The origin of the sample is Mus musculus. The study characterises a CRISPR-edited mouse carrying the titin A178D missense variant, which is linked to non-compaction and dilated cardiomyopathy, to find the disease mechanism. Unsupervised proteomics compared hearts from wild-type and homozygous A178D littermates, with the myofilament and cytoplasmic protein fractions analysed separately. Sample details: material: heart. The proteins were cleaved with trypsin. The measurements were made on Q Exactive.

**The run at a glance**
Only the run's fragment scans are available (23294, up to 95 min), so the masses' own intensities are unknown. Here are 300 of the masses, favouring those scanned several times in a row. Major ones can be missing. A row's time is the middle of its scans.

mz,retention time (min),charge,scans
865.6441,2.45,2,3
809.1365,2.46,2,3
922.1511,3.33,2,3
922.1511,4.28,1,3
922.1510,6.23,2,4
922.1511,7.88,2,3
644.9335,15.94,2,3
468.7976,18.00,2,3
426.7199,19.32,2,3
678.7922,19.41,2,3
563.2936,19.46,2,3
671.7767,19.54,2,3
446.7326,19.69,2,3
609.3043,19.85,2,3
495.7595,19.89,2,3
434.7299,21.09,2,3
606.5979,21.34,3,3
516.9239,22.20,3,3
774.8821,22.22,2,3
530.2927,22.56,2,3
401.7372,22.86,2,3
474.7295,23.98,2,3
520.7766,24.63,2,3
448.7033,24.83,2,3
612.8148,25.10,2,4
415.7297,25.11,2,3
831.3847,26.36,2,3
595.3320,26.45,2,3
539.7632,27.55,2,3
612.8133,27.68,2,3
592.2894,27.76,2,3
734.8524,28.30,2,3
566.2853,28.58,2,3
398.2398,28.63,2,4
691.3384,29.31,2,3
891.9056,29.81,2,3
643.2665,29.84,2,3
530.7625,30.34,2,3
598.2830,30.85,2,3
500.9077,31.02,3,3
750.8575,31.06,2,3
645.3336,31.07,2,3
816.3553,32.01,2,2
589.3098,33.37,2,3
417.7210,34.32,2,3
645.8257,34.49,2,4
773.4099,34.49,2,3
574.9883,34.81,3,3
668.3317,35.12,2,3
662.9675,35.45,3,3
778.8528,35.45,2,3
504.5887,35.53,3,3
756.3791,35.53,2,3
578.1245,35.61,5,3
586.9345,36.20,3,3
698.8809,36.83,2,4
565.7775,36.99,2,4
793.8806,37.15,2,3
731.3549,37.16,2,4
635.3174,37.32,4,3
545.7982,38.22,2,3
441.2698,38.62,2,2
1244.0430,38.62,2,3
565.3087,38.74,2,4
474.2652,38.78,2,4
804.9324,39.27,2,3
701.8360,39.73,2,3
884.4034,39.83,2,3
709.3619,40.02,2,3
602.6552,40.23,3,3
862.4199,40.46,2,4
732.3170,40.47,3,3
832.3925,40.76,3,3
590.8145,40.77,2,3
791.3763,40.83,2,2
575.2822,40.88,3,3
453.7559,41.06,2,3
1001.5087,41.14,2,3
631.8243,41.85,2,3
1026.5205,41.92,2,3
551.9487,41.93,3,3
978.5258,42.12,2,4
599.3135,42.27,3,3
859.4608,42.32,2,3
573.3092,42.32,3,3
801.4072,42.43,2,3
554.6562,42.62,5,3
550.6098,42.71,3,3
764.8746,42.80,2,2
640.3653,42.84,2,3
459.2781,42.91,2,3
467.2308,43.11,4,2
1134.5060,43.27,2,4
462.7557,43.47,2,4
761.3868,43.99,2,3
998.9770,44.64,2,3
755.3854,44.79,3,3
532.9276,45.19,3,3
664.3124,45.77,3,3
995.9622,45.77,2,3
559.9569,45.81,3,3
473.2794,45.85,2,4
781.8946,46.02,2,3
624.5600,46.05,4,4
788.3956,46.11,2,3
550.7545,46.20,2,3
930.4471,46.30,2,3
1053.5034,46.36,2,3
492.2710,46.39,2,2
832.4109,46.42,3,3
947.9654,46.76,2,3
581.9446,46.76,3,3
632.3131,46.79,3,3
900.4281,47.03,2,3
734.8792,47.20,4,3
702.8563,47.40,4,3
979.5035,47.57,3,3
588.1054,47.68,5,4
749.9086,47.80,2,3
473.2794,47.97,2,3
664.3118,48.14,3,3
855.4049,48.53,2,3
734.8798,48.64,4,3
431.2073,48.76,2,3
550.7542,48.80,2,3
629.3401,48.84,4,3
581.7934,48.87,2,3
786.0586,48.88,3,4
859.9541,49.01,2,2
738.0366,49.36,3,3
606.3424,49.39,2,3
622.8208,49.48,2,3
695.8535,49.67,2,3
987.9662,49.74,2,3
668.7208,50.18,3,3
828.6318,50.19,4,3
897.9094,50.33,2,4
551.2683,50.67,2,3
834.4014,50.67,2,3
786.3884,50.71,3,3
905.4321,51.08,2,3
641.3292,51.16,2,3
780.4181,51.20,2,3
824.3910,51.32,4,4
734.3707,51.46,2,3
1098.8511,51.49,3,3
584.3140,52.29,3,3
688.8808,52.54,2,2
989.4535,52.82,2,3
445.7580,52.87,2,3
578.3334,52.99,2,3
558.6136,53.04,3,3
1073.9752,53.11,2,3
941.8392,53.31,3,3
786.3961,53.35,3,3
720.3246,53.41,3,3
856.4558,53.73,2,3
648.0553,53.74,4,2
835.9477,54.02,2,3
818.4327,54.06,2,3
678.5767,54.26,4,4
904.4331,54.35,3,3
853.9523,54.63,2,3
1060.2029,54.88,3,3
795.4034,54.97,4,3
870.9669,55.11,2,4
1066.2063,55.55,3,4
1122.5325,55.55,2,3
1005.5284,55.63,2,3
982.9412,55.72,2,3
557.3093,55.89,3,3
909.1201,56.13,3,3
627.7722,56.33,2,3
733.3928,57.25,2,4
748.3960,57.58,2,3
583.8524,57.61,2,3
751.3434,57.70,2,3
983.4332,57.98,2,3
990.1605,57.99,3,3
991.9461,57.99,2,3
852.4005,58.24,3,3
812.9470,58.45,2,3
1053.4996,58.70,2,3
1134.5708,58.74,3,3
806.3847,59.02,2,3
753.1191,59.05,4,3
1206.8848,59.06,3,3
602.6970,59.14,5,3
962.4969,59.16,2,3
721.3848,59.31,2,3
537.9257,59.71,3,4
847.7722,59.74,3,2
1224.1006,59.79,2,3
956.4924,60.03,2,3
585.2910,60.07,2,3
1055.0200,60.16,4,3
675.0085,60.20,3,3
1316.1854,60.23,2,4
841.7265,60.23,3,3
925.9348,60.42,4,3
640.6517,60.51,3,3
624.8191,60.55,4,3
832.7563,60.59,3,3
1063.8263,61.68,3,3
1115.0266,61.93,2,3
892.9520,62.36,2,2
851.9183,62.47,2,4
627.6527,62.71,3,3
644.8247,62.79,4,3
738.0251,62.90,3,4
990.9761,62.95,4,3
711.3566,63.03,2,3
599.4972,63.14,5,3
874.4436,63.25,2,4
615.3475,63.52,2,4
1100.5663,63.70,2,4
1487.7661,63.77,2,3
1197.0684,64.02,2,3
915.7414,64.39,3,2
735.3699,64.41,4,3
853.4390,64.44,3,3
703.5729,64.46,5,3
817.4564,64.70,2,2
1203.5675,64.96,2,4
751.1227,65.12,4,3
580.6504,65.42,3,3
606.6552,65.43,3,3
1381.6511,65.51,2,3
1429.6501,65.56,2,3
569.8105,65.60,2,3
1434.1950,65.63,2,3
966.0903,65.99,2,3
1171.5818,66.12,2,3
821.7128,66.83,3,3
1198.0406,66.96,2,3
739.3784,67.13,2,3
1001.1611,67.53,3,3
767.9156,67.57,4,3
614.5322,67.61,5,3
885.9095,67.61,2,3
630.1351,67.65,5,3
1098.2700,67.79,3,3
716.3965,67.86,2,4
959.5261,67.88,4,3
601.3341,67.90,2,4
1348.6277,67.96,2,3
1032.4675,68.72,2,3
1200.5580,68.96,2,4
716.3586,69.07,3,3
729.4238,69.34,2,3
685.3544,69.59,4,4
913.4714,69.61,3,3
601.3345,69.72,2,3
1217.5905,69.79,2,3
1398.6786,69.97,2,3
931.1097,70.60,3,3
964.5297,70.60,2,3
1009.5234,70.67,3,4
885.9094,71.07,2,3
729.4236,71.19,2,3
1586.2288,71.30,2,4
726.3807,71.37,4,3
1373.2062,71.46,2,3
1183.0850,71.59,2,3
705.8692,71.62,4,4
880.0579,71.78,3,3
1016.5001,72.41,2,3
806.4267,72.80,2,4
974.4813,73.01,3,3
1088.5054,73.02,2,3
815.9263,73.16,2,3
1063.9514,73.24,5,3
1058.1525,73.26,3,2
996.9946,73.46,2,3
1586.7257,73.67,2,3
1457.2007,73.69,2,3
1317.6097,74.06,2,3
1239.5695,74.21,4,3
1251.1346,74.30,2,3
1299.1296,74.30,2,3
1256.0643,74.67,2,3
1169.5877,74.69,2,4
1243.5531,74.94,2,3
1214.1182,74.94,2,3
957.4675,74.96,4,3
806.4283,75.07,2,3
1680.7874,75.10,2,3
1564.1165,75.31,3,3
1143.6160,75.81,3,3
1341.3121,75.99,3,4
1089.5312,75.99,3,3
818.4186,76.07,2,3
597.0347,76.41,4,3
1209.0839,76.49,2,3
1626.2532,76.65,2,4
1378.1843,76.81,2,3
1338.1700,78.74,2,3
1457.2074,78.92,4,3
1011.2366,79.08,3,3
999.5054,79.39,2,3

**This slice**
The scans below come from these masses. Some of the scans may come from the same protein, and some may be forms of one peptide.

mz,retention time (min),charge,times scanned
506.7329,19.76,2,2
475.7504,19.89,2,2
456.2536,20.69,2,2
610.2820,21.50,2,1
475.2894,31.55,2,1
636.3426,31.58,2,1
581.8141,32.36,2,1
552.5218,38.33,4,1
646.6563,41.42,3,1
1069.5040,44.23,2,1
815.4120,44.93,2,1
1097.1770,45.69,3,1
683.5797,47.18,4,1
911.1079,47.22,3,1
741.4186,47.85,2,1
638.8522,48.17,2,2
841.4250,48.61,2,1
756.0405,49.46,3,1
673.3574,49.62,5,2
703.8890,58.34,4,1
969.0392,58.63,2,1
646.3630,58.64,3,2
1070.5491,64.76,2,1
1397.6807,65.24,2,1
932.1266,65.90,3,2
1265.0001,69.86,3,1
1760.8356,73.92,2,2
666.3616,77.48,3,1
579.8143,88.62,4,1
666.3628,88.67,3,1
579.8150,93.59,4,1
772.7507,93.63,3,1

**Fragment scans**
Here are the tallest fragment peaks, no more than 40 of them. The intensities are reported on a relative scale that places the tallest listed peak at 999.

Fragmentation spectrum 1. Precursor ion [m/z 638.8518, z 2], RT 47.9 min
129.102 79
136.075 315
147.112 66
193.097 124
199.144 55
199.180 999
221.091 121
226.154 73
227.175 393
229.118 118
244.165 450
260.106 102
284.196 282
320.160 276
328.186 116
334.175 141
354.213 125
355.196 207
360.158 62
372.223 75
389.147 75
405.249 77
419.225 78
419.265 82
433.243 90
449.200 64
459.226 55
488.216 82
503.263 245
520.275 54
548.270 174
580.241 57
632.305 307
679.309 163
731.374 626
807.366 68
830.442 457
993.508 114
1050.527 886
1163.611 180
What each peak is: y1 (147.112), y2 (244.165), y3 (372.223), y4 (503.263), y5 (632.305), y6 (731.374), y7 (830.442), y8 (993.508), y9 (1050.527), y10 (1163.611), b2 (227.175), b3 (284.196), y1-H2O (129.102), y2-H2O (226.154), y3-H2O (354.213), y3-NH3 (355.196), a2 (199.180), internal GY-CO (193.097), internal VV (199.144), internal GY (221.091), internal VE (229.118), internal MQ (260.106), internal GYV (320.160), internal VVE (328.186), internal LGY (334.175), internal VEM (360.158), internal EMQ (389.147), internal GYVV (419.225), internal LGYV (433.243), internal VVEM (459.226), internal VEMQ (488.216), Y immonium (136.075)
What it could be:
1) ILGYVVEMQPK (prob. 0.99)
From: Titin (Ttn, A2ASS6)

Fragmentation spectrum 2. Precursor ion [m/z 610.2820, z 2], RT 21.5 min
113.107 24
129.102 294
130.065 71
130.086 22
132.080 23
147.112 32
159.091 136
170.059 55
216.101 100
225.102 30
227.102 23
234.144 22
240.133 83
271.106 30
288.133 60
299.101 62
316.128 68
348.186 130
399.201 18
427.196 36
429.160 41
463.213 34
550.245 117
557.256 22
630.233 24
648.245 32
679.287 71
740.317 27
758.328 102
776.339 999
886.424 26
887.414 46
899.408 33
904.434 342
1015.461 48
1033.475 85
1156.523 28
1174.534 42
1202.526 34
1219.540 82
What each peak is: y1 (147.112), y2 (234.144), y4 (348.186), y5 (463.213), y6 (550.245), y7 (679.287), y8 (776.339), y9 (904.434), y10 (1033.475), b2 (316.128), y1-H2O (129.102), y1-NH3 (130.086), y8-H2O (758.328), y9-H2O (886.424), y9-NH3 (887.414), y10-H2O (1015.461), b3-NH3 (427.196), b6-NH3 (740.317), a2 (288.133), internal PE (227.102), internal PESD (429.160), W immonium (159.091)
What it could be:
1) WEKPESDGGSK (prob. 0.99)
From: Titin (Ttn, A2ASS6)

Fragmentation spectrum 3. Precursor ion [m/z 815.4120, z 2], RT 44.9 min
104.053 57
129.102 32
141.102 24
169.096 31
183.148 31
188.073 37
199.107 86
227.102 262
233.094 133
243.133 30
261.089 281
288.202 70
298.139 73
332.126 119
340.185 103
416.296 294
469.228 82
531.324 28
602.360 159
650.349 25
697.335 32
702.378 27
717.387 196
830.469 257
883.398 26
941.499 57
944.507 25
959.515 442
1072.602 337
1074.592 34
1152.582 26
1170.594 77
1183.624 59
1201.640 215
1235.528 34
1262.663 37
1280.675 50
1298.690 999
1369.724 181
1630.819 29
What each peak is: y3 (416.296), y4 (531.324), y5 (602.360), y6 (717.387), y7 (830.469), y8 (959.515), y9 (1072.602), y10 (1201.640), y11 (1298.690), y12 (1369.724), b2 (261.089), b3 (332.126), y1-H2O (129.102), y8-H2O (941.499), y10-H2O (1183.624), y11-H2O (1280.675), a2 (233.094), internal AP-CO (141.102), internal AP (169.096), internal PE-CO (199.107), internal PE (227.102), internal EI (243.133), internal EAP (298.139), internal PEI (340.185), internal PEIE (469.228), internal PEIELD (697.335), M immonium (104.053)
What it could be:
1) MEAPEIELDADLRK (prob. 0.99)
From: Titin (Ttn, A2ASS6)

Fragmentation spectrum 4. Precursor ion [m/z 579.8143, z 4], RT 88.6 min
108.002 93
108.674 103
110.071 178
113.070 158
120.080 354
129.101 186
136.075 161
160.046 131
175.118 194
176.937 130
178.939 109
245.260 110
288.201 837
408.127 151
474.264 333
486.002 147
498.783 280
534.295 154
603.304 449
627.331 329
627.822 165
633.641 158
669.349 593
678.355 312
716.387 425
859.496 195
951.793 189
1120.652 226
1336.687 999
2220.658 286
What each peak is: y1 (175.118), y2 (288.201), y4 (474.264), y5 (603.304), y6 (716.387), b7 (859.496), b8++ (498.783), b9++ (534.295), b11++ (627.331), b12-H2O (1336.687), H immonium (110.071), F immonium (120.080), Y immonium (136.075)
What it could be:
1) YRDVIIVHAGETFVLEADIR (prob. 0.90)
From: Titin (Ttn, A2ASS6)

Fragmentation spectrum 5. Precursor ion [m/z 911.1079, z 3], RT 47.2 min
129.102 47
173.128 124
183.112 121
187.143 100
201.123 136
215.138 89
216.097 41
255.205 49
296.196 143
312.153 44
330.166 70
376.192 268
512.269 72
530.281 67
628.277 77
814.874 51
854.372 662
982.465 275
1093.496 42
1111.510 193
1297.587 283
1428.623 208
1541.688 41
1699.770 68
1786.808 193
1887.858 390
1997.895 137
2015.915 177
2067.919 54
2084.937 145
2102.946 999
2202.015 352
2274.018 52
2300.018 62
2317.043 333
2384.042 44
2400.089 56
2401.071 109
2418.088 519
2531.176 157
What each peak is: y4 (376.192), y6 (628.277), y8 (854.372), y9 (982.465), y10 (1111.510), y11 (1297.587), y12 (1428.623), y14++ (814.874), y15 (1699.770), y16 (1786.808), y17 (1887.858), y18 (2015.915), y19 (2102.946), y20 (2202.015), y21 (2317.043), y22 (2418.088), y23 (2531.176), b2 (201.123), b5 (530.281), y10-H2O (1093.496), y18-H2O (1997.895), y19-H2O (2084.937), y21-NH3 (2300.018), y22-H2O (2400.089), y22-NH3 (2401.071), b2-H2O (183.112), b3-H2O (296.196), b5-H2O (512.269), a2 (173.128), internal TL-CO (187.143), internal TL (215.138), internal SQ (216.097), internal LTD-H2O (312.153), internal LTD (330.166)
What it could be:
1) VTLTDVSQTSASLMWEKPEHDGGSR (prob. 0.99)
From: Titin (Ttn, A2ASS6)

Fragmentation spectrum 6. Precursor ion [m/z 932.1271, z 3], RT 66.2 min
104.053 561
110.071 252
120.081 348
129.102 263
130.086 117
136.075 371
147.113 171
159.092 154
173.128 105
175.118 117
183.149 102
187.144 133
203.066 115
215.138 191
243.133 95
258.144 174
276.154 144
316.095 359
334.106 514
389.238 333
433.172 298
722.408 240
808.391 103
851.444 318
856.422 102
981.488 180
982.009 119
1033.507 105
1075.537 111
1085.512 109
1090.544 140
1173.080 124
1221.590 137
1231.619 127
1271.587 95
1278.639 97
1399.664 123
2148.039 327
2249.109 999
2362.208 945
What each peak is: y1 (147.113), y2 (276.154), y3 (389.238), y6 (722.408), y7 (851.444), y12 (1278.639), y18++ (981.488), y19 (2148.039), y20 (2249.109), y21 (2362.208), b2 (203.066), b3 (334.106), b4 (433.172), b9 (1090.544), y1-H2O (129.102), y1-NH3 (130.086), y2-H2O (258.144), y21-NH3++ (1173.080), b3-H2O (316.095), internal LT-CO (187.144), internal LT (215.138), internal EI (243.133), M immonium (104.053), Y immonium (136.075), W immonium (159.092)
What it could be:
1) DSMVLTWTRPVDDGGAEIEGYILEK (prob. 0.99)
From: Titin (Ttn, A2ASS6)

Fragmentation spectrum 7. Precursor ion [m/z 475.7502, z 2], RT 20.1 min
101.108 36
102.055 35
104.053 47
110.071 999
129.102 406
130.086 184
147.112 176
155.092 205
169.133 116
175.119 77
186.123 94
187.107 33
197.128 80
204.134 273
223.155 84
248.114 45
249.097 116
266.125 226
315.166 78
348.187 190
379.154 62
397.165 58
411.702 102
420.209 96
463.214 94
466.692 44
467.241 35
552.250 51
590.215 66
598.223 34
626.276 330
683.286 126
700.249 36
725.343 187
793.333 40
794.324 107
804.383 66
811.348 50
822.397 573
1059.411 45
What each peak is: y1 (147.112), y4 (348.187), y5 (463.214), y6 (626.276), y7 (725.343), y8 (822.397), y8++ (411.702), b8 (804.383), y1-H2O (129.102), y1-NH3 (130.086), a1 (101.108), p-NH3++ (467.241)
What it could be:
1) KPVYDGGSK (prob. 0.95)
From: Titin (Ttn, A2ASS6)

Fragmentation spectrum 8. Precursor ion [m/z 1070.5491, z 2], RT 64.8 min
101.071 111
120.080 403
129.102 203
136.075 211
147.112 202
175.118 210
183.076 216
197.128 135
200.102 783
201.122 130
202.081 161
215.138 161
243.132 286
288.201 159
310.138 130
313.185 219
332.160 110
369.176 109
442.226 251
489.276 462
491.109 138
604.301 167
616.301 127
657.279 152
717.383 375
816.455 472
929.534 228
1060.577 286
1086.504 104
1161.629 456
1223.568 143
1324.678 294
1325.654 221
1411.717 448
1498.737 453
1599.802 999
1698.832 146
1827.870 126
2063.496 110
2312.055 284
What each peak is: y1 (175.118), y4 (489.276), y5 (604.301), y6 (717.383), y7 (816.455), y8 (929.534), y9 (1060.577), y10 (1161.629), y11 (1324.678), y12 (1411.717), y13 (1498.737), y14 (1599.802), b2 (200.102), b3 (313.185), b4 (442.226), b2-NH3 (183.076), internal VT (201.122), internal IE-CO (215.138), internal IE (243.132), Q immonium (101.071), Y immonium (136.075)
What it could be:
1) AQIEVTSSYTMLVIDNVTR (prob. 0.99)
From: Titin (Ttn, A2ASS6)

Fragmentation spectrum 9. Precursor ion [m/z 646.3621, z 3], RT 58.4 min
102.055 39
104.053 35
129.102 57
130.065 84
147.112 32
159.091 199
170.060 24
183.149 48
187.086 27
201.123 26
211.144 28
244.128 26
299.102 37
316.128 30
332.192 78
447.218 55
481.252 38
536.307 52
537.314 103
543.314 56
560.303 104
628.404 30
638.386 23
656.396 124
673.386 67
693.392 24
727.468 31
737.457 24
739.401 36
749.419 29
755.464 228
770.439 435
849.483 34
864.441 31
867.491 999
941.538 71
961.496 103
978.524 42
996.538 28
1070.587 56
What each peak is: y1 (147.112), y4 (332.192), y5 (447.218), y6 (560.303), y7 (673.386), y8 (770.439), y9 (867.491), y10 (996.538), y15+++ (536.307), b2 (244.128), b5 (543.314), b6 (656.396), b7 (755.464), b8 (941.538), b9 (1070.587), y1-H2O (129.102), y2-NH3 (201.123), y9-H2O (849.483), y10-H2O (978.524), b6-H2O (638.386), b7-H2O (737.457), a6 (628.404), a7 (727.468), internal PI-CO (183.149), internal PI (211.144), internal WE (316.128), E immonium (102.055), W immonium (159.091)
What it could be:
1) KDSVLLVWEPPIIDGGAK (prob. 0.99)
From: Titin (Ttn, A2ASS6)

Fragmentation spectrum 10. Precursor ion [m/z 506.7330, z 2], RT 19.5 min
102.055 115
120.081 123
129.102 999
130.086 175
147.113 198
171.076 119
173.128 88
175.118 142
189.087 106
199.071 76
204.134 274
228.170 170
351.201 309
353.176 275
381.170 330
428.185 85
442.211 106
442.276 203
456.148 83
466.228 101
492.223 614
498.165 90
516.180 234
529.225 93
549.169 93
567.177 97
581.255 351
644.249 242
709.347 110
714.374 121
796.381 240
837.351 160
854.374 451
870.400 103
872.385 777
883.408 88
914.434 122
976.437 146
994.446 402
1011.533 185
What each peak is: y1 (147.113), y2 (204.134), y3 (351.201), y4 (466.228), y5 (581.255), y6 (709.347), y7 (796.381), y8 (883.408), y8++ (442.211), y1-H2O (129.102), y1-NH3 (130.086), b2-H2O (199.071), b5-H2O (529.225), b6-H2O (644.249), a1 (102.055), a2 (189.087), F immonium (120.081)
What it could be:
1) ESSKDDFGK (prob. 0.99)
From: Titin (Ttn, A2ASS6)

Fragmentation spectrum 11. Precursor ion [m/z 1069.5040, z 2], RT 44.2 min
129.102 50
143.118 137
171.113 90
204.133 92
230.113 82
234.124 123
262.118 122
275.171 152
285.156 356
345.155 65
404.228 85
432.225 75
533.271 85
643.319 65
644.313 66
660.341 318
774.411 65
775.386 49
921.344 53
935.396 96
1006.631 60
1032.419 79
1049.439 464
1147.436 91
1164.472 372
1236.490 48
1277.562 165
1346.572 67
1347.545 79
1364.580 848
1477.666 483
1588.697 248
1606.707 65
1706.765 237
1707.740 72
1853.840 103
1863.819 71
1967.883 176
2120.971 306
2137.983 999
What each peak is: y2 (204.133), y3 (275.171), y6 (660.341), y8 (935.396), y9 (1049.439), y10 (1164.472), y11 (1277.562), y12 (1364.580), y13 (1477.666), y15 (1706.765), y16 (1853.840), y17 (1967.883), b2 (171.113), b3 (285.156), b4 (432.225), b5 (533.271), b7 (774.411), b16 (1863.819), y1-H2O (129.102), y9-NH3 (1032.419), y10-NH3 (1147.436), y12-H2O (1346.572), y12-NH3 (1347.545), y14-NH3 (1588.697), b6-H2O (643.319), a2 (143.118), a4 (404.228), p (2137.983), internal TQ (230.113), internal NF-CO (234.124), internal NF (262.118)
What it could be:
1) GINFTQLSIDNC[+57.0215]DRNDAGK (prob. 0.99)
From: Titin (Ttn, A2ASS6)

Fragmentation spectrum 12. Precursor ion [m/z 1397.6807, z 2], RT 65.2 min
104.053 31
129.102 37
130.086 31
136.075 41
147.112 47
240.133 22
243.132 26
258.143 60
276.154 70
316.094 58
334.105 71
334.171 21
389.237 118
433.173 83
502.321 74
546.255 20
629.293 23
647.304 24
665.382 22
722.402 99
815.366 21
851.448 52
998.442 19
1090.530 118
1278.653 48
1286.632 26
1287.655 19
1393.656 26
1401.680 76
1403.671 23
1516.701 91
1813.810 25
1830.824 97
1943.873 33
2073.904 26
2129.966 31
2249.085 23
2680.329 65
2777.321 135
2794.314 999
The same neutral mass as scan 6, in a different charge state. Recurring here: that scan's b9, y1, y2, y3, y6, y7, y12 and y20.
What each peak is: y1 (147.112), y2 (276.154), y3 (389.237), y4 (502.321), y5 (665.382), y6 (722.402), y7 (851.448), y12 (1278.653), y20 (2249.085), b3 (334.105), b4 (433.173), b5 (546.255), b6 (647.304), b9 (1090.530), b12 (1401.680), b13 (1516.701), b17 (1830.824), b20 (2129.966), y1-H2O (129.102), y1-NH3 (130.086), y2-H2O (258.143), b3-H2O (316.094), b6-H2O (629.293), b7-H2O (815.366), b17-NH3 (1813.810), internal EI (243.132), M immonium (104.053), Y immonium (136.075)
What it could be:
1) DSMVLTWTRPVDDGGAEIEGYILEK (prob. 0.99)
From: Titin (Ttn, A2ASS6)

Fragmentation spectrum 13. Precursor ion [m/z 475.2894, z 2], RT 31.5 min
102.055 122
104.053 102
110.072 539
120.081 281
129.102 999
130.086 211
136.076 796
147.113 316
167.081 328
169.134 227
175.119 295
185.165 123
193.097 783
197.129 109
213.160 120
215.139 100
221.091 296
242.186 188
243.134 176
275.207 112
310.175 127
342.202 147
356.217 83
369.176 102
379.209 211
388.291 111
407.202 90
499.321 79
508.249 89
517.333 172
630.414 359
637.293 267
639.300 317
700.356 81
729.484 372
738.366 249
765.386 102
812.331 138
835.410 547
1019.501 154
What each peak is: y1 (147.113), y2 (275.207), y3 (388.291), y4 (517.333), y5 (630.414), y6 (729.484), b2 (221.091), y1-H2O (129.102), y1-NH3 (130.086), y4-H2O (499.321), a2 (193.097), internal VIE (342.202), internal IEL (356.217), E immonium (102.055), Y immonium (136.076)
What it could be:
1) GYVIELKK (prob. 0.99)
From: Titin (Ttn, A2ASS6)

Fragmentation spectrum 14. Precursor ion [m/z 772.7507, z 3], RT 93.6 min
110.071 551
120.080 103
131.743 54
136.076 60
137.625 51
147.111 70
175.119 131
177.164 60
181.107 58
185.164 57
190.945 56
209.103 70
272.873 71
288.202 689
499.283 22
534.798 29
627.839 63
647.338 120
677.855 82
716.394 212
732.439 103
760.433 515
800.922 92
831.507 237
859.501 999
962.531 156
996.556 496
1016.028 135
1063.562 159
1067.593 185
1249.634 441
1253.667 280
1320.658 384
The same neutral mass as scan 4, at another charge, but 5 min later. The peaks in common include scan 4's b7, y1, y2 and y6.
What each peak is: y1 (175.119), y2 (288.202), y6 (716.394), y8 (962.531), y9 (1063.562), y11 (1249.634), y12 (1320.658), b6 (760.433), b7 (859.501), b8 (996.556), b9 (1067.593), b11 (1253.667), b12++ (677.855), b14++ (800.922), a6 (732.439), a7 (831.507), internal HA-CO (181.107), internal HA (209.103), H immonium (110.071), F immonium (120.080), Y immonium (136.076)
What it could be:
1) YRDVIIVHAGETFVLEADIR (prob. 0.90)
From: Titin (Ttn, A2ASS6)

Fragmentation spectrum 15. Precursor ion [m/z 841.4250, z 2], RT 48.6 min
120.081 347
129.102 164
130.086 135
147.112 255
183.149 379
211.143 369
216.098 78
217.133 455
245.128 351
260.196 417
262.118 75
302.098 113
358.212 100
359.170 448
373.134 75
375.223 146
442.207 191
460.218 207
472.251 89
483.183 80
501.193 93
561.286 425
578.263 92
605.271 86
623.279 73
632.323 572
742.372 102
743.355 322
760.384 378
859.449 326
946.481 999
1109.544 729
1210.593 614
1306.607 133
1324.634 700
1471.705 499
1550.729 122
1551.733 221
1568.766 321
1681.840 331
What each peak is: y1 (147.112), y2 (260.196), y3 (375.223), y5 (561.286), y6 (632.323), y7 (760.384), y8 (859.449), y9 (946.481), y10 (1109.544), y11 (1210.593), y12 (1324.634), y13 (1471.705), y14 (1568.766), b2 (211.143), b3 (358.212), b4 (472.251), y1-H2O (129.102), y1-NH3 (130.086), y7-H2O (742.372), y7-NH3 (743.355), y14-NH3 (1551.733), a2 (183.149), p (1681.840), internal NT (216.098), internal PF-CO (217.133), internal PF (245.128), internal FN (262.118), internal GED (302.098), internal PFN (359.170), internal AGED (373.134), internal PFNT (460.218), internal PFNTY (623.279), F immonium (120.081)
What it could be:
1) LPFNTYSVQAGEDLK (prob. 0.99)
From: Titin (Ttn, A2ASS6)

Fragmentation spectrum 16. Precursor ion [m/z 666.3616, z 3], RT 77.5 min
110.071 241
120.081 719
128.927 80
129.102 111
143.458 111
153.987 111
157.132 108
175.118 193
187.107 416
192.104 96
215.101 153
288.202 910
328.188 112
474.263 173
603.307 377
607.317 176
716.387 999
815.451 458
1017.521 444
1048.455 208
Compared with scan 4, this peptide measures about 319.17 Da lighter. Recurring here: scan 4's y1, y2, y4, y5 and y6.
What each peak is: y1 (175.118), y2 (288.202), y4 (474.263), y5 (603.307), y6 (716.387), y7 (815.451), b2 (215.101), b3 (328.188), b10-H2O (1017.521), a2 (187.107), H immonium (110.071), F immonium (120.081)
What it could be:
1) DVIIVHAGETFVLEADIR (prob. 0.90)
From: Titin (Ttn, A2ASS6)

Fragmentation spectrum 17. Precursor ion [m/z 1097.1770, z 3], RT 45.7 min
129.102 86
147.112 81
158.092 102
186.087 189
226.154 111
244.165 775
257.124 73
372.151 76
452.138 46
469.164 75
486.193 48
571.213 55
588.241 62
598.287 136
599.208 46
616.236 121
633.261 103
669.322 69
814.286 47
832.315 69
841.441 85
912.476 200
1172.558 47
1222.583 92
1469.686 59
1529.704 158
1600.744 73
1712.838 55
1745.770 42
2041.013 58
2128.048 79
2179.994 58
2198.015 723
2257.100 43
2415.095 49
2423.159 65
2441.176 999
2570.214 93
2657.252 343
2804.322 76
What each peak is: y1 (147.112), y2 (244.165), y8 (841.441), y9 (912.476), y16 (1712.838), y20 (2041.013), y21 (2128.048), y22 (2257.100), y23++ (1172.558), y24 (2441.176), y25 (2570.214), y26 (2657.252), y27 (2804.322), b2 (186.087), b3 (257.124), b4 (372.151), b5 (486.193), b6 (633.261), y1-H2O (129.102), y2-H2O (226.154), y24-H2O (2423.159), b5-NH3 (469.164), b6-NH3 (616.236), b8-NH3 (832.315), a2 (158.092)
What it could be:
1) NAADNFSEPSESSGAITARDEIDAPNASLDPK (prob. 0.99)
From: Titin (Ttn, A2ASS6)

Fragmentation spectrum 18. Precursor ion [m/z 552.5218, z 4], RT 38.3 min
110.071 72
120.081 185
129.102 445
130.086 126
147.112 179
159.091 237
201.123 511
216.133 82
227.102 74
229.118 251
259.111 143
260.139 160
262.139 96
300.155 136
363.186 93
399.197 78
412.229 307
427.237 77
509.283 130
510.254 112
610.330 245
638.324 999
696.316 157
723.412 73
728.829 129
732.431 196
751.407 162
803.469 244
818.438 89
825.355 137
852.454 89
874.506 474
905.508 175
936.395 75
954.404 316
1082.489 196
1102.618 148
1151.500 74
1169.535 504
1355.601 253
What each peak is: y1 (147.112), y2 (262.139), y3 (363.186), y4 (510.254), y6 (696.316), y7 (825.355), y8 (954.404), y9 (1082.489), y10 (1169.535), y11 (1355.601), y12++ (728.829), b4 (412.229), b5 (509.283), b6 (638.324), b7 (751.407), b8 (852.454), y1-H2O (129.102), y1-NH3 (130.086), y8-H2O (936.395), a6 (610.330), a7 (723.412), internal SK (216.133), internal PE (227.102), F immonium (120.081), W immonium (159.091)
What it could be:
1) GRPTPEITWSKEEGEFTDK (prob. 0.99)
From: Titin (Ttn, A2ASS6)

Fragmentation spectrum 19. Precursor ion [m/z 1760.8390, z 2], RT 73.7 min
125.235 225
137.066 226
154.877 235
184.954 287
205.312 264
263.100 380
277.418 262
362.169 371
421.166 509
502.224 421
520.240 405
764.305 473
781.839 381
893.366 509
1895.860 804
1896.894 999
What each peak is: y17 (1896.894), b2 (263.100), b7 (764.305), b8-H2O (893.366), internal DFV (362.169)
What it could be:
1) FDEVSADFVVISWEPPAYTGGC[+57.0215]QISNYIVEK (prob. 0.60)
From: Titin (Ttn, A2ASS6), if the peptide is right

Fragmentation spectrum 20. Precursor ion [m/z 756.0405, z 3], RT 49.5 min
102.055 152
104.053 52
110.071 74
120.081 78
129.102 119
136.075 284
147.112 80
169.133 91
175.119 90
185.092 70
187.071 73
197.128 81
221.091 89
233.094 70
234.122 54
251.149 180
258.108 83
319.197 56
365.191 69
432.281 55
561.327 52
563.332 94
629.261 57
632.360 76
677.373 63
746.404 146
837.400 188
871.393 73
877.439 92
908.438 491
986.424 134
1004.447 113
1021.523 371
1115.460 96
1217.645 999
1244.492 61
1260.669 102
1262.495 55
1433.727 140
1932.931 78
What each peak is: y1 (175.119), y4 (563.332), y5 (677.373), y6 (837.400), y7 (908.438), y8 (1021.523), y10 (1217.645), y12 (1433.727), y17 (1932.931), b2 (221.091), internal PV-CO (169.133), internal GE (187.071), internal PV (197.128), internal GEA (258.108), E immonium (102.055), Y immonium (136.075)
What it could be:
1) YGIGEALESEPVIAC[+57.0215]NPYKR (prob. 0.99)
From: Titin (Ttn, A2ASS6)

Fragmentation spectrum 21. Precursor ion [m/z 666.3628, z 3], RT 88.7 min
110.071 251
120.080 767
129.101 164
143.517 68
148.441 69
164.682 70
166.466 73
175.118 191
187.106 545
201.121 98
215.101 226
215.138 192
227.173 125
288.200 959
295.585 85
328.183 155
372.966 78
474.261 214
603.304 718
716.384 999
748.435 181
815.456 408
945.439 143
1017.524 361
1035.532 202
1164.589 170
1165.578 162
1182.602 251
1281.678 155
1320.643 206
Same precursor as scan 16, but 11 min later. The peaks in common include scan 16's b2, b3, y1, y2, y4, y5, y6 and y7.
What each peak is: y1 (175.118), y2 (288.200), y4 (474.261), y5 (603.304), y6 (716.384), y7 (815.456), b2 (215.101), b3 (328.183), b7 (748.435), b10 (1035.532), b11 (1182.602), b12 (1281.678), b10-H2O (1017.524), b11-H2O (1164.589), a2 (187.106), internal II (227.173), H immonium (110.071), F immonium (120.080)
What it could be:
1) DVIIVHAGETFVLEADIR (prob. 0.99)
From: Titin (Ttn, A2ASS6)

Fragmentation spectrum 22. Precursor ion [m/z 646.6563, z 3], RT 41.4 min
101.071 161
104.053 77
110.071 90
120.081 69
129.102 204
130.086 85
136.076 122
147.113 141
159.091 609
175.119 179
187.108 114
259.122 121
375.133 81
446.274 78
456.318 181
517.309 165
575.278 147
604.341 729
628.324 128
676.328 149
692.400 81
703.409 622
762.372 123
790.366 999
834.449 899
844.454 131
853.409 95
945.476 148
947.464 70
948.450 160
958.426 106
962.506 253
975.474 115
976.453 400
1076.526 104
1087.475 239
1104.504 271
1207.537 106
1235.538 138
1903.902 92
What each peak is: y1 (175.119), y4 (446.274), y5 (517.309), y6 (604.341), y7 (703.409), y8 (834.449), y9 (962.506), b5 (575.278), b6 (676.328), b7 (790.366), b8 (976.453), b9 (1104.504), b10 (1235.538), y9-NH3 (945.476), b8-H2O (958.426), b9-NH3 (1087.475), a7 (762.372), a8 (948.450), internal VS (187.108), Q immonium (101.071), M immonium (104.053), W immonium (159.091)
What it could be:
1) RDTTTTNWQMVSATVAR (prob. 0.99)
From: Titin (Ttn, A2ASS6)

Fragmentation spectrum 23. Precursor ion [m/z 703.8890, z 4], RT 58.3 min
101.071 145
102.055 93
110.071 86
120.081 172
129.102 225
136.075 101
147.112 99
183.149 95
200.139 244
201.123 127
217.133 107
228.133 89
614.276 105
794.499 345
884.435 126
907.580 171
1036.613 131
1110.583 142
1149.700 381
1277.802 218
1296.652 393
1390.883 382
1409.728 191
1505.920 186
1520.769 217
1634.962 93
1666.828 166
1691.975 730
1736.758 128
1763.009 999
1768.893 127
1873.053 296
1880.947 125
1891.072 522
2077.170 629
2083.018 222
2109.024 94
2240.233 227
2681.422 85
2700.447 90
Relative to scan 15, this peptide measures about 1130.69 Da heavier. Moved by the same mass: that scan's y1 to 1277.802 (y11 here), y2 to 1390.883 (y12 here), y3 to 1505.920 (y13 here), y5 to 1691.975 (y15 here), y6 to 1763.009 (y16 here).
What each peak is: y7 (794.499), y8 (907.580), y9 (1036.613), y10 (1149.700), y11 (1277.802), y12 (1390.883), y13 (1505.920), y14 (1634.962), y15 (1691.975), y16 (1763.009), y17 (1891.072), y19 (2077.170), y20 (2240.233), y17-H2O (1873.053), y24-H2O (2681.422), a2 (183.149), internal VQ-CO (200.139), internal VQ (228.133), Q immonium (101.071), E immonium (102.055), F immonium (120.081), Y immonium (136.075)
What it could be:
1) LPFNTYSVQAGEDLKIEIPVIGRPR (prob. 0.99)
From: Titin (Ttn, A2ASS6)

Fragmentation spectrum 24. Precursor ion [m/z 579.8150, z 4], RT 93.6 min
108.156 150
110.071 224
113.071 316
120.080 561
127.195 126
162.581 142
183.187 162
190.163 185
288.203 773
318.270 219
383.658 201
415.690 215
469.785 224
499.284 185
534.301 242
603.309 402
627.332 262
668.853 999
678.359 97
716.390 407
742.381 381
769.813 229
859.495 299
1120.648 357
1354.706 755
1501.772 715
The same neutral mass as scan 14, in a different charge state and at about the same time. Shared peaks include scan 14's b7, y2 and y6.
What each peak is: y2 (288.203), y5 (603.309), y6 (716.390), b7 (859.495), b9++ (534.301), b11++ (627.332), b12 (1354.706), b13 (1501.772), b12-H2O++ (668.853), b13-H2O++ (742.381), H immonium (110.071), F immonium (120.080)
What it could be:
1) YRDVIIVHAGETFVLEADIR (prob. 0.90)
From: Titin (Ttn, A2ASS6)

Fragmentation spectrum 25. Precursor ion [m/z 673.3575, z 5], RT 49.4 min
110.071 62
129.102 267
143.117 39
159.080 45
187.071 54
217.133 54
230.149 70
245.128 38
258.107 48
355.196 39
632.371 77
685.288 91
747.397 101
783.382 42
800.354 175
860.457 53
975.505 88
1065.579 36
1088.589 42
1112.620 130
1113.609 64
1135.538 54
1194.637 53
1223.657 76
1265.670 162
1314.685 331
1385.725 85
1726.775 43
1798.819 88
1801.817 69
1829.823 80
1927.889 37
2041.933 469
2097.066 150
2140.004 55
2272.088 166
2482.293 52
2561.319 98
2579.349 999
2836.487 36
What each peak is: y5 (632.371), y6 (747.397), y8 (975.505), y9 (1088.589), y11 (1314.685), y12 (1385.725), y18 (2097.066), y22 (2482.293), y23 (2579.349), y23+++ (860.457), y26 (2836.487), b24++ (1194.637), y23-H2O (2561.319), a2 (129.102), internal GE (187.071), internal GEA (258.107), internal KPE (355.196)
What it could be:
1) VGLGEAASVPGTVKPEDKLEAPELDLDSELRK (prob. 0.90)
From: Titin (Ttn, A2ASS6)

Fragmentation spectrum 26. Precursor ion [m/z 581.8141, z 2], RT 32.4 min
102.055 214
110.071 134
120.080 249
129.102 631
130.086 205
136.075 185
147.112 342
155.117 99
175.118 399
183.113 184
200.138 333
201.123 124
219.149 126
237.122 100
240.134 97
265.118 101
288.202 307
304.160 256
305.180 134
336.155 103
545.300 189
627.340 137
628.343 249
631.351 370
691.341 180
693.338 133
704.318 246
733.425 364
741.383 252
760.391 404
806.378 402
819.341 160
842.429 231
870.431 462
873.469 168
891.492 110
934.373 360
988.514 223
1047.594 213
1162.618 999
What each peak is: y1 (147.112), y9 (891.492), y10 (1047.594), b8 (806.378), y1-H2O (129.102), y1-NH3 (130.086), y9-H2O (873.469), p (1162.618), E immonium (102.055)
What it could be:
1) DRPGPPEGPLK (prob. 0.85)
From: Titin (Ttn, A2ASS6)

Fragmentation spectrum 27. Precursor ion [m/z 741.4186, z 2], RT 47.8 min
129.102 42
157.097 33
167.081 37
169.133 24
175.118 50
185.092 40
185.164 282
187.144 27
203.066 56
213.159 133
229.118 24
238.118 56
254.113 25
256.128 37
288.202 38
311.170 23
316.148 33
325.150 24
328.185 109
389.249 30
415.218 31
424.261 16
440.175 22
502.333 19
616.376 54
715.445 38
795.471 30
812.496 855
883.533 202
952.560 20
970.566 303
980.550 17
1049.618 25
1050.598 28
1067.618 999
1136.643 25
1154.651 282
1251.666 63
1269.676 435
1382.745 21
What each peak is: y1 (175.118), y2 (288.202), y3 (389.249), y4 (502.333), y5 (616.376), y6 (715.445), y7 (812.496), y8 (883.533), y9 (970.566), y10 (1067.618), y11 (1154.651), y12 (1269.676), b2 (213.159), b3 (328.185), b4 (415.218), y7-NH3 (795.471), y9-H2O (952.560), y10-NH3 (1050.598), y11-H2O (1136.643), y12-H2O (1251.666), a2 (185.164), internal SP-CO (157.097), internal SP-H2O (167.081), internal SP (185.092), internal DS (203.066), internal LD (229.118), internal PSA-H2O (238.118), internal PSA (256.128), internal PVN (311.170), internal LDS (316.148)
What it could be:
1) VLDSPSAPVNLTIR (prob. 0.99)
From: Titin (Ttn, A2ASS6)

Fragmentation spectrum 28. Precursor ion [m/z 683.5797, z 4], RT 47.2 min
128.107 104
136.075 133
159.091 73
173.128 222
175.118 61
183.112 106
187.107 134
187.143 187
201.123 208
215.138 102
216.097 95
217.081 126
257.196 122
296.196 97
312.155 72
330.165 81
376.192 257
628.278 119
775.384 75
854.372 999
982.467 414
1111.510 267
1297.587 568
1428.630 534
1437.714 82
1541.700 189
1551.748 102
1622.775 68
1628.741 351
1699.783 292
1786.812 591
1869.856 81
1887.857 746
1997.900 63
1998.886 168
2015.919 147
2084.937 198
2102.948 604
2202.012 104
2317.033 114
Same neutral mass as scan 5, at another charge and at about the same time. Shared peaks include that scan's y12, y15, y16, y17, y18, y19, y20 and y21.
What each peak is: y1 (175.118), y4 (376.192), y6 (628.278), y8 (854.372), y9 (982.467), y10 (1111.510), y11 (1297.587), y12 (1428.630), y13 (1541.700), y14 (1628.741), y15 (1699.783), y16 (1786.812), y17 (1887.857), y18 (2015.919), y19 (2102.948), y20 (2202.012), y21 (2317.033), b2 (201.123), y17-H2O (1869.856), y18-H2O (1997.900), y18-NH3 (1998.886), y19-H2O (2084.937), b2-H2O (183.112), b3-H2O (296.196), a2 (173.128), internal VS (187.107), internal TL-CO (187.143), internal TL (215.138), internal SQ (216.097), internal TD (217.081), internal LTD-H2O (312.155), internal LTD (330.165), W immonium (159.091)
What it could be:
1) VTLTDVSQTSASLMWEKPEHDGGSR (prob. 0.99)
From: Titin (Ttn, A2ASS6)

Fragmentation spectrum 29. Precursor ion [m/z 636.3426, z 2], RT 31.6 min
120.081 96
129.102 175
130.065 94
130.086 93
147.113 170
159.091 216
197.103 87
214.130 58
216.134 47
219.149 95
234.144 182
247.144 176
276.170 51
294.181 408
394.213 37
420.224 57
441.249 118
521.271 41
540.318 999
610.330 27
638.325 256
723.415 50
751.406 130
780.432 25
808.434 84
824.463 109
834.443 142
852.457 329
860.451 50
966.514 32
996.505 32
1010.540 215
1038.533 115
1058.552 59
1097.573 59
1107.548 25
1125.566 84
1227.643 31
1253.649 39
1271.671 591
Compared with scan 18, the neutral mass is about 935.39 Da lighter. Shared peaks include that scan's b6, b7, b8 and y1. Shifted by that mass: that scan's y10 to 234.144 (y2 here), y11 to 420.224 (y3 here).
What each peak is: y1 (147.113), y2 (234.144), y3 (420.224), y4 (521.271), y7 (860.451), y9 (1058.552), b2 (214.130), b6 (638.325), b7 (751.406), b8 (852.457), b9 (1038.533), b10 (1125.566), y1-H2O (129.102), y1-NH3 (130.086), y2-H2O (216.134), b2-NH3 (197.103), b8-H2O (834.443), b10-H2O (1107.548), a6 (610.330), a7 (723.415), a8 (824.463), a9 (1010.540), a10 (1097.573), p (1271.671), W immonium (159.091)
What it could be:
1) GRPTPEITWSK (prob. 0.99)
From: Titin (Ttn, A2ASS6)

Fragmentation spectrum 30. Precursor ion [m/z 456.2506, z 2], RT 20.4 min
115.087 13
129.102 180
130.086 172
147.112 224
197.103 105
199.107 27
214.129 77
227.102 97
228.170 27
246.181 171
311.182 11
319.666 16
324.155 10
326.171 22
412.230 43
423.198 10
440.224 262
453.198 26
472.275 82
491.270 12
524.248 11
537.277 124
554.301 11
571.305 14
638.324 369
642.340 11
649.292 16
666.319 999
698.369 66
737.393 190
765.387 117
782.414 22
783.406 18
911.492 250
What each peak is: y1 (147.112), y2 (246.181), y4 (472.275), y6 (698.369), b2 (214.129), b3 (311.182), b4 (440.224), b5 (537.277), b6 (666.319), b7 (765.387), y1-H2O (129.102), y1-NH3 (130.086), y2-H2O (228.170), b2-NH3 (197.103), b4-NH3 (423.198), b6-NH3 (649.292), a4 (412.230), a6 (638.324), a7 (737.393), p (911.492), internal PE-CO (199.107), internal PE (227.102), internal PEP (324.155), internal PEV (326.171), internal PEPE (453.198)
What it could be:
1) GRPEPEVK (prob. 0.99)
From: Titin (Ttn, A2ASS6)

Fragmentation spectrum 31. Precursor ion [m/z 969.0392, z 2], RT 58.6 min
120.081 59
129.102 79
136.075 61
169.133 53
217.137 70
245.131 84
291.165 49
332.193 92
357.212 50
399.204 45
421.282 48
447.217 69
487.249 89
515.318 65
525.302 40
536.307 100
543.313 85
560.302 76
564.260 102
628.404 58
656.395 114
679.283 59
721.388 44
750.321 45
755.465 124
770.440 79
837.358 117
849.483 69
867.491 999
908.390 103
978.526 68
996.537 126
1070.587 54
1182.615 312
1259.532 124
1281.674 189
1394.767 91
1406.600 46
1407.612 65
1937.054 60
Same neutral mass as scan 9, at another charge and at about the same time. Recurring here: scan 9's b7, b9, y4, y5, y6, y8, y9 and y10.
What each peak is: y4 (332.193), y5 (447.217), y6 (560.302), y8 (770.440), y9 (867.491), y10 (996.537), y11 (1182.615), y12 (1281.674), y13 (1394.767), b5 (543.313), b6 (656.395), b7 (755.465), b9 (1070.587), y1-H2O (129.102), y9-H2O (849.483), y10-H2O (978.526), b5-H2O (525.302), a5 (515.318), a6 (628.404), internal PPII (421.282), internal PPIID (536.307)
What it could be:
1) KDSVLLVWEPPIIDGGAK (prob. 0.99)
From: Titin (Ttn, A2ASS6)

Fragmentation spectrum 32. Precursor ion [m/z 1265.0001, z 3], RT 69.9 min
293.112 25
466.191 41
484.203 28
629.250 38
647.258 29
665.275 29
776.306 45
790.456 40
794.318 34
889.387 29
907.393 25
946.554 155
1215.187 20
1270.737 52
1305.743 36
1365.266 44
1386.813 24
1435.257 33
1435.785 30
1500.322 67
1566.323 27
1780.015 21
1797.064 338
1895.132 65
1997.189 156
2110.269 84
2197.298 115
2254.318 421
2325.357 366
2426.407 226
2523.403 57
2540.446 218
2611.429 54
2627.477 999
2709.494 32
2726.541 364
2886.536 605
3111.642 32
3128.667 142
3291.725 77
What each peak is: y8 (790.456), y9 (946.554), y13 (1386.813), y17 (1797.064), y19 (1997.189), y20 (2110.269), y21 (2197.298), y22 (2254.318), y23 (2325.357), y24 (2426.407), y25 (2540.446), y25++ (1270.737), y26 (2627.477), y27 (2726.541), y29++ (1500.322), b6 (665.275), b7 (794.318), b8 (907.393), y25-NH3 (2523.403), y26-NH3++ (1305.743), y27-NH3 (2709.494), y30-NH3 (3111.642), b5-H2O (484.203), b6-H2O (647.258), b7-H2O (776.306), b8-H2O (889.387), internal YE (293.112)
What it could be:
1) EDVGTYELC[+57.0215]VSNTAGSITVPITVIVLDRPGPPGPIR (prob. 0.90)
From: Titin (Ttn, A2ASS6)

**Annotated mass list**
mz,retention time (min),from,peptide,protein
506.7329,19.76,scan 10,ESSKDDFGK,Ttn
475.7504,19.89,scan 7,KPVYDGGSK,Ttn
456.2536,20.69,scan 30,GRPEPEVK,Ttn
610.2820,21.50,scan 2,WEKPESDGGSK,Ttn
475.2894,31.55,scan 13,GYVIELKK,Ttn
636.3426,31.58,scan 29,GRPTPEITWSK,Ttn
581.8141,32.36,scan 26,DRPGPPEGPLK,Ttn
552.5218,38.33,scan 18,GRPTPEITWSKEEGEFTDK,Ttn
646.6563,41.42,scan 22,RDTTTTNWQMVSATVAR,Ttn
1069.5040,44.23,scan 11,GINFTQLSIDNC[+57.0215]DRNDAGK,Ttn
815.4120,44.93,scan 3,MEAPEIELDADLRK,Ttn
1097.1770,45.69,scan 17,NAADNFSEPSESSGAITARDEIDAPNASLDPK,Ttn
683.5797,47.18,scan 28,VTLTDVSQTSASLMWEKPEHDGGSR,Ttn
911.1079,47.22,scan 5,VTLTDVSQTSASLMWEKPEHDGGSR,Ttn
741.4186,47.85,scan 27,VLDSPSAPVNLTIR,Ttn
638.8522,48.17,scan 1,ILGYVVEMQPK,Ttn
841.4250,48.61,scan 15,LPFNTYSVQAGEDLK,Ttn
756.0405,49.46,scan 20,YGIGEALESEPVIAC[+57.0215]NPYKR,Ttn
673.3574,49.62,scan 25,VGLGEAASVPGTVKPEDKLEAPELDLDSELRK,Ttn
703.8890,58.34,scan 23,LPFNTYSVQAGEDLKIEIPVIGRPR,Ttn
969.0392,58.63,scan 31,KDSVLLVWEPPIIDGGAK,Ttn
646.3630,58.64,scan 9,KDSVLLVWEPPIIDGGAK,Ttn
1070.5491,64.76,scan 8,AQIEVTSSYTMLVIDNVTR,Ttn
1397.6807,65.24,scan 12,DSMVLTWTRPVDDGGAEIEGYILEK,Ttn
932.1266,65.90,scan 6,DSMVLTWTRPVDDGGAEIEGYILEK,Ttn
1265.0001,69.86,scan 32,EDVGTYELC[+57.0215]VSNTAGSITVPITVIVLDRPGPPGPIR,Ttn
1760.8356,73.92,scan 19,FDEVSADFVVISWEPPAYTGGC[+57.0215]QISNYIVEK (uncertain),"Ttn, if the peptide is right"
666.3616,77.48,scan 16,DVIIVHAGETFVLEADIR,Ttn
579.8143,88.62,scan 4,YRDVIIVHAGETFVLEADIR,Ttn
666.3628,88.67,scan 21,DVIIVHAGETFVLEADIR,Ttn
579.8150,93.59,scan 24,YRDVIIVHAGETFVLEADIR,Ttn
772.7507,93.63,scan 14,YRDVIIVHAGETFVLEADIR,Ttn

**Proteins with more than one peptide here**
- Scans 1, 2, 3, 4, 5, 6, 7, 8, 9, 10, 11, 12, 13, 14, 15, 16, 17, 18, 20, 21, 22, 23, 24, 25, 26, 27, 28, 29, 30, 31 and 32: 25 peptides of Titin (Ttn, A2ASS6). These scans cover residues 25790-25821, 25839-25857, 25863-25881, 25918-25935, 26008-26043, 26105-26129, 26162-26170, 26234-26250, 26414-26422, 26470-26521, 26589-26599, 26671-26690, 26705-26729, 26825-26832, 26891-26904, 26922-26929, 26941-26959, 26984-26997, 27105-27115 and 27249-27284 of its 35213 residues. Scan 19 may belong here too.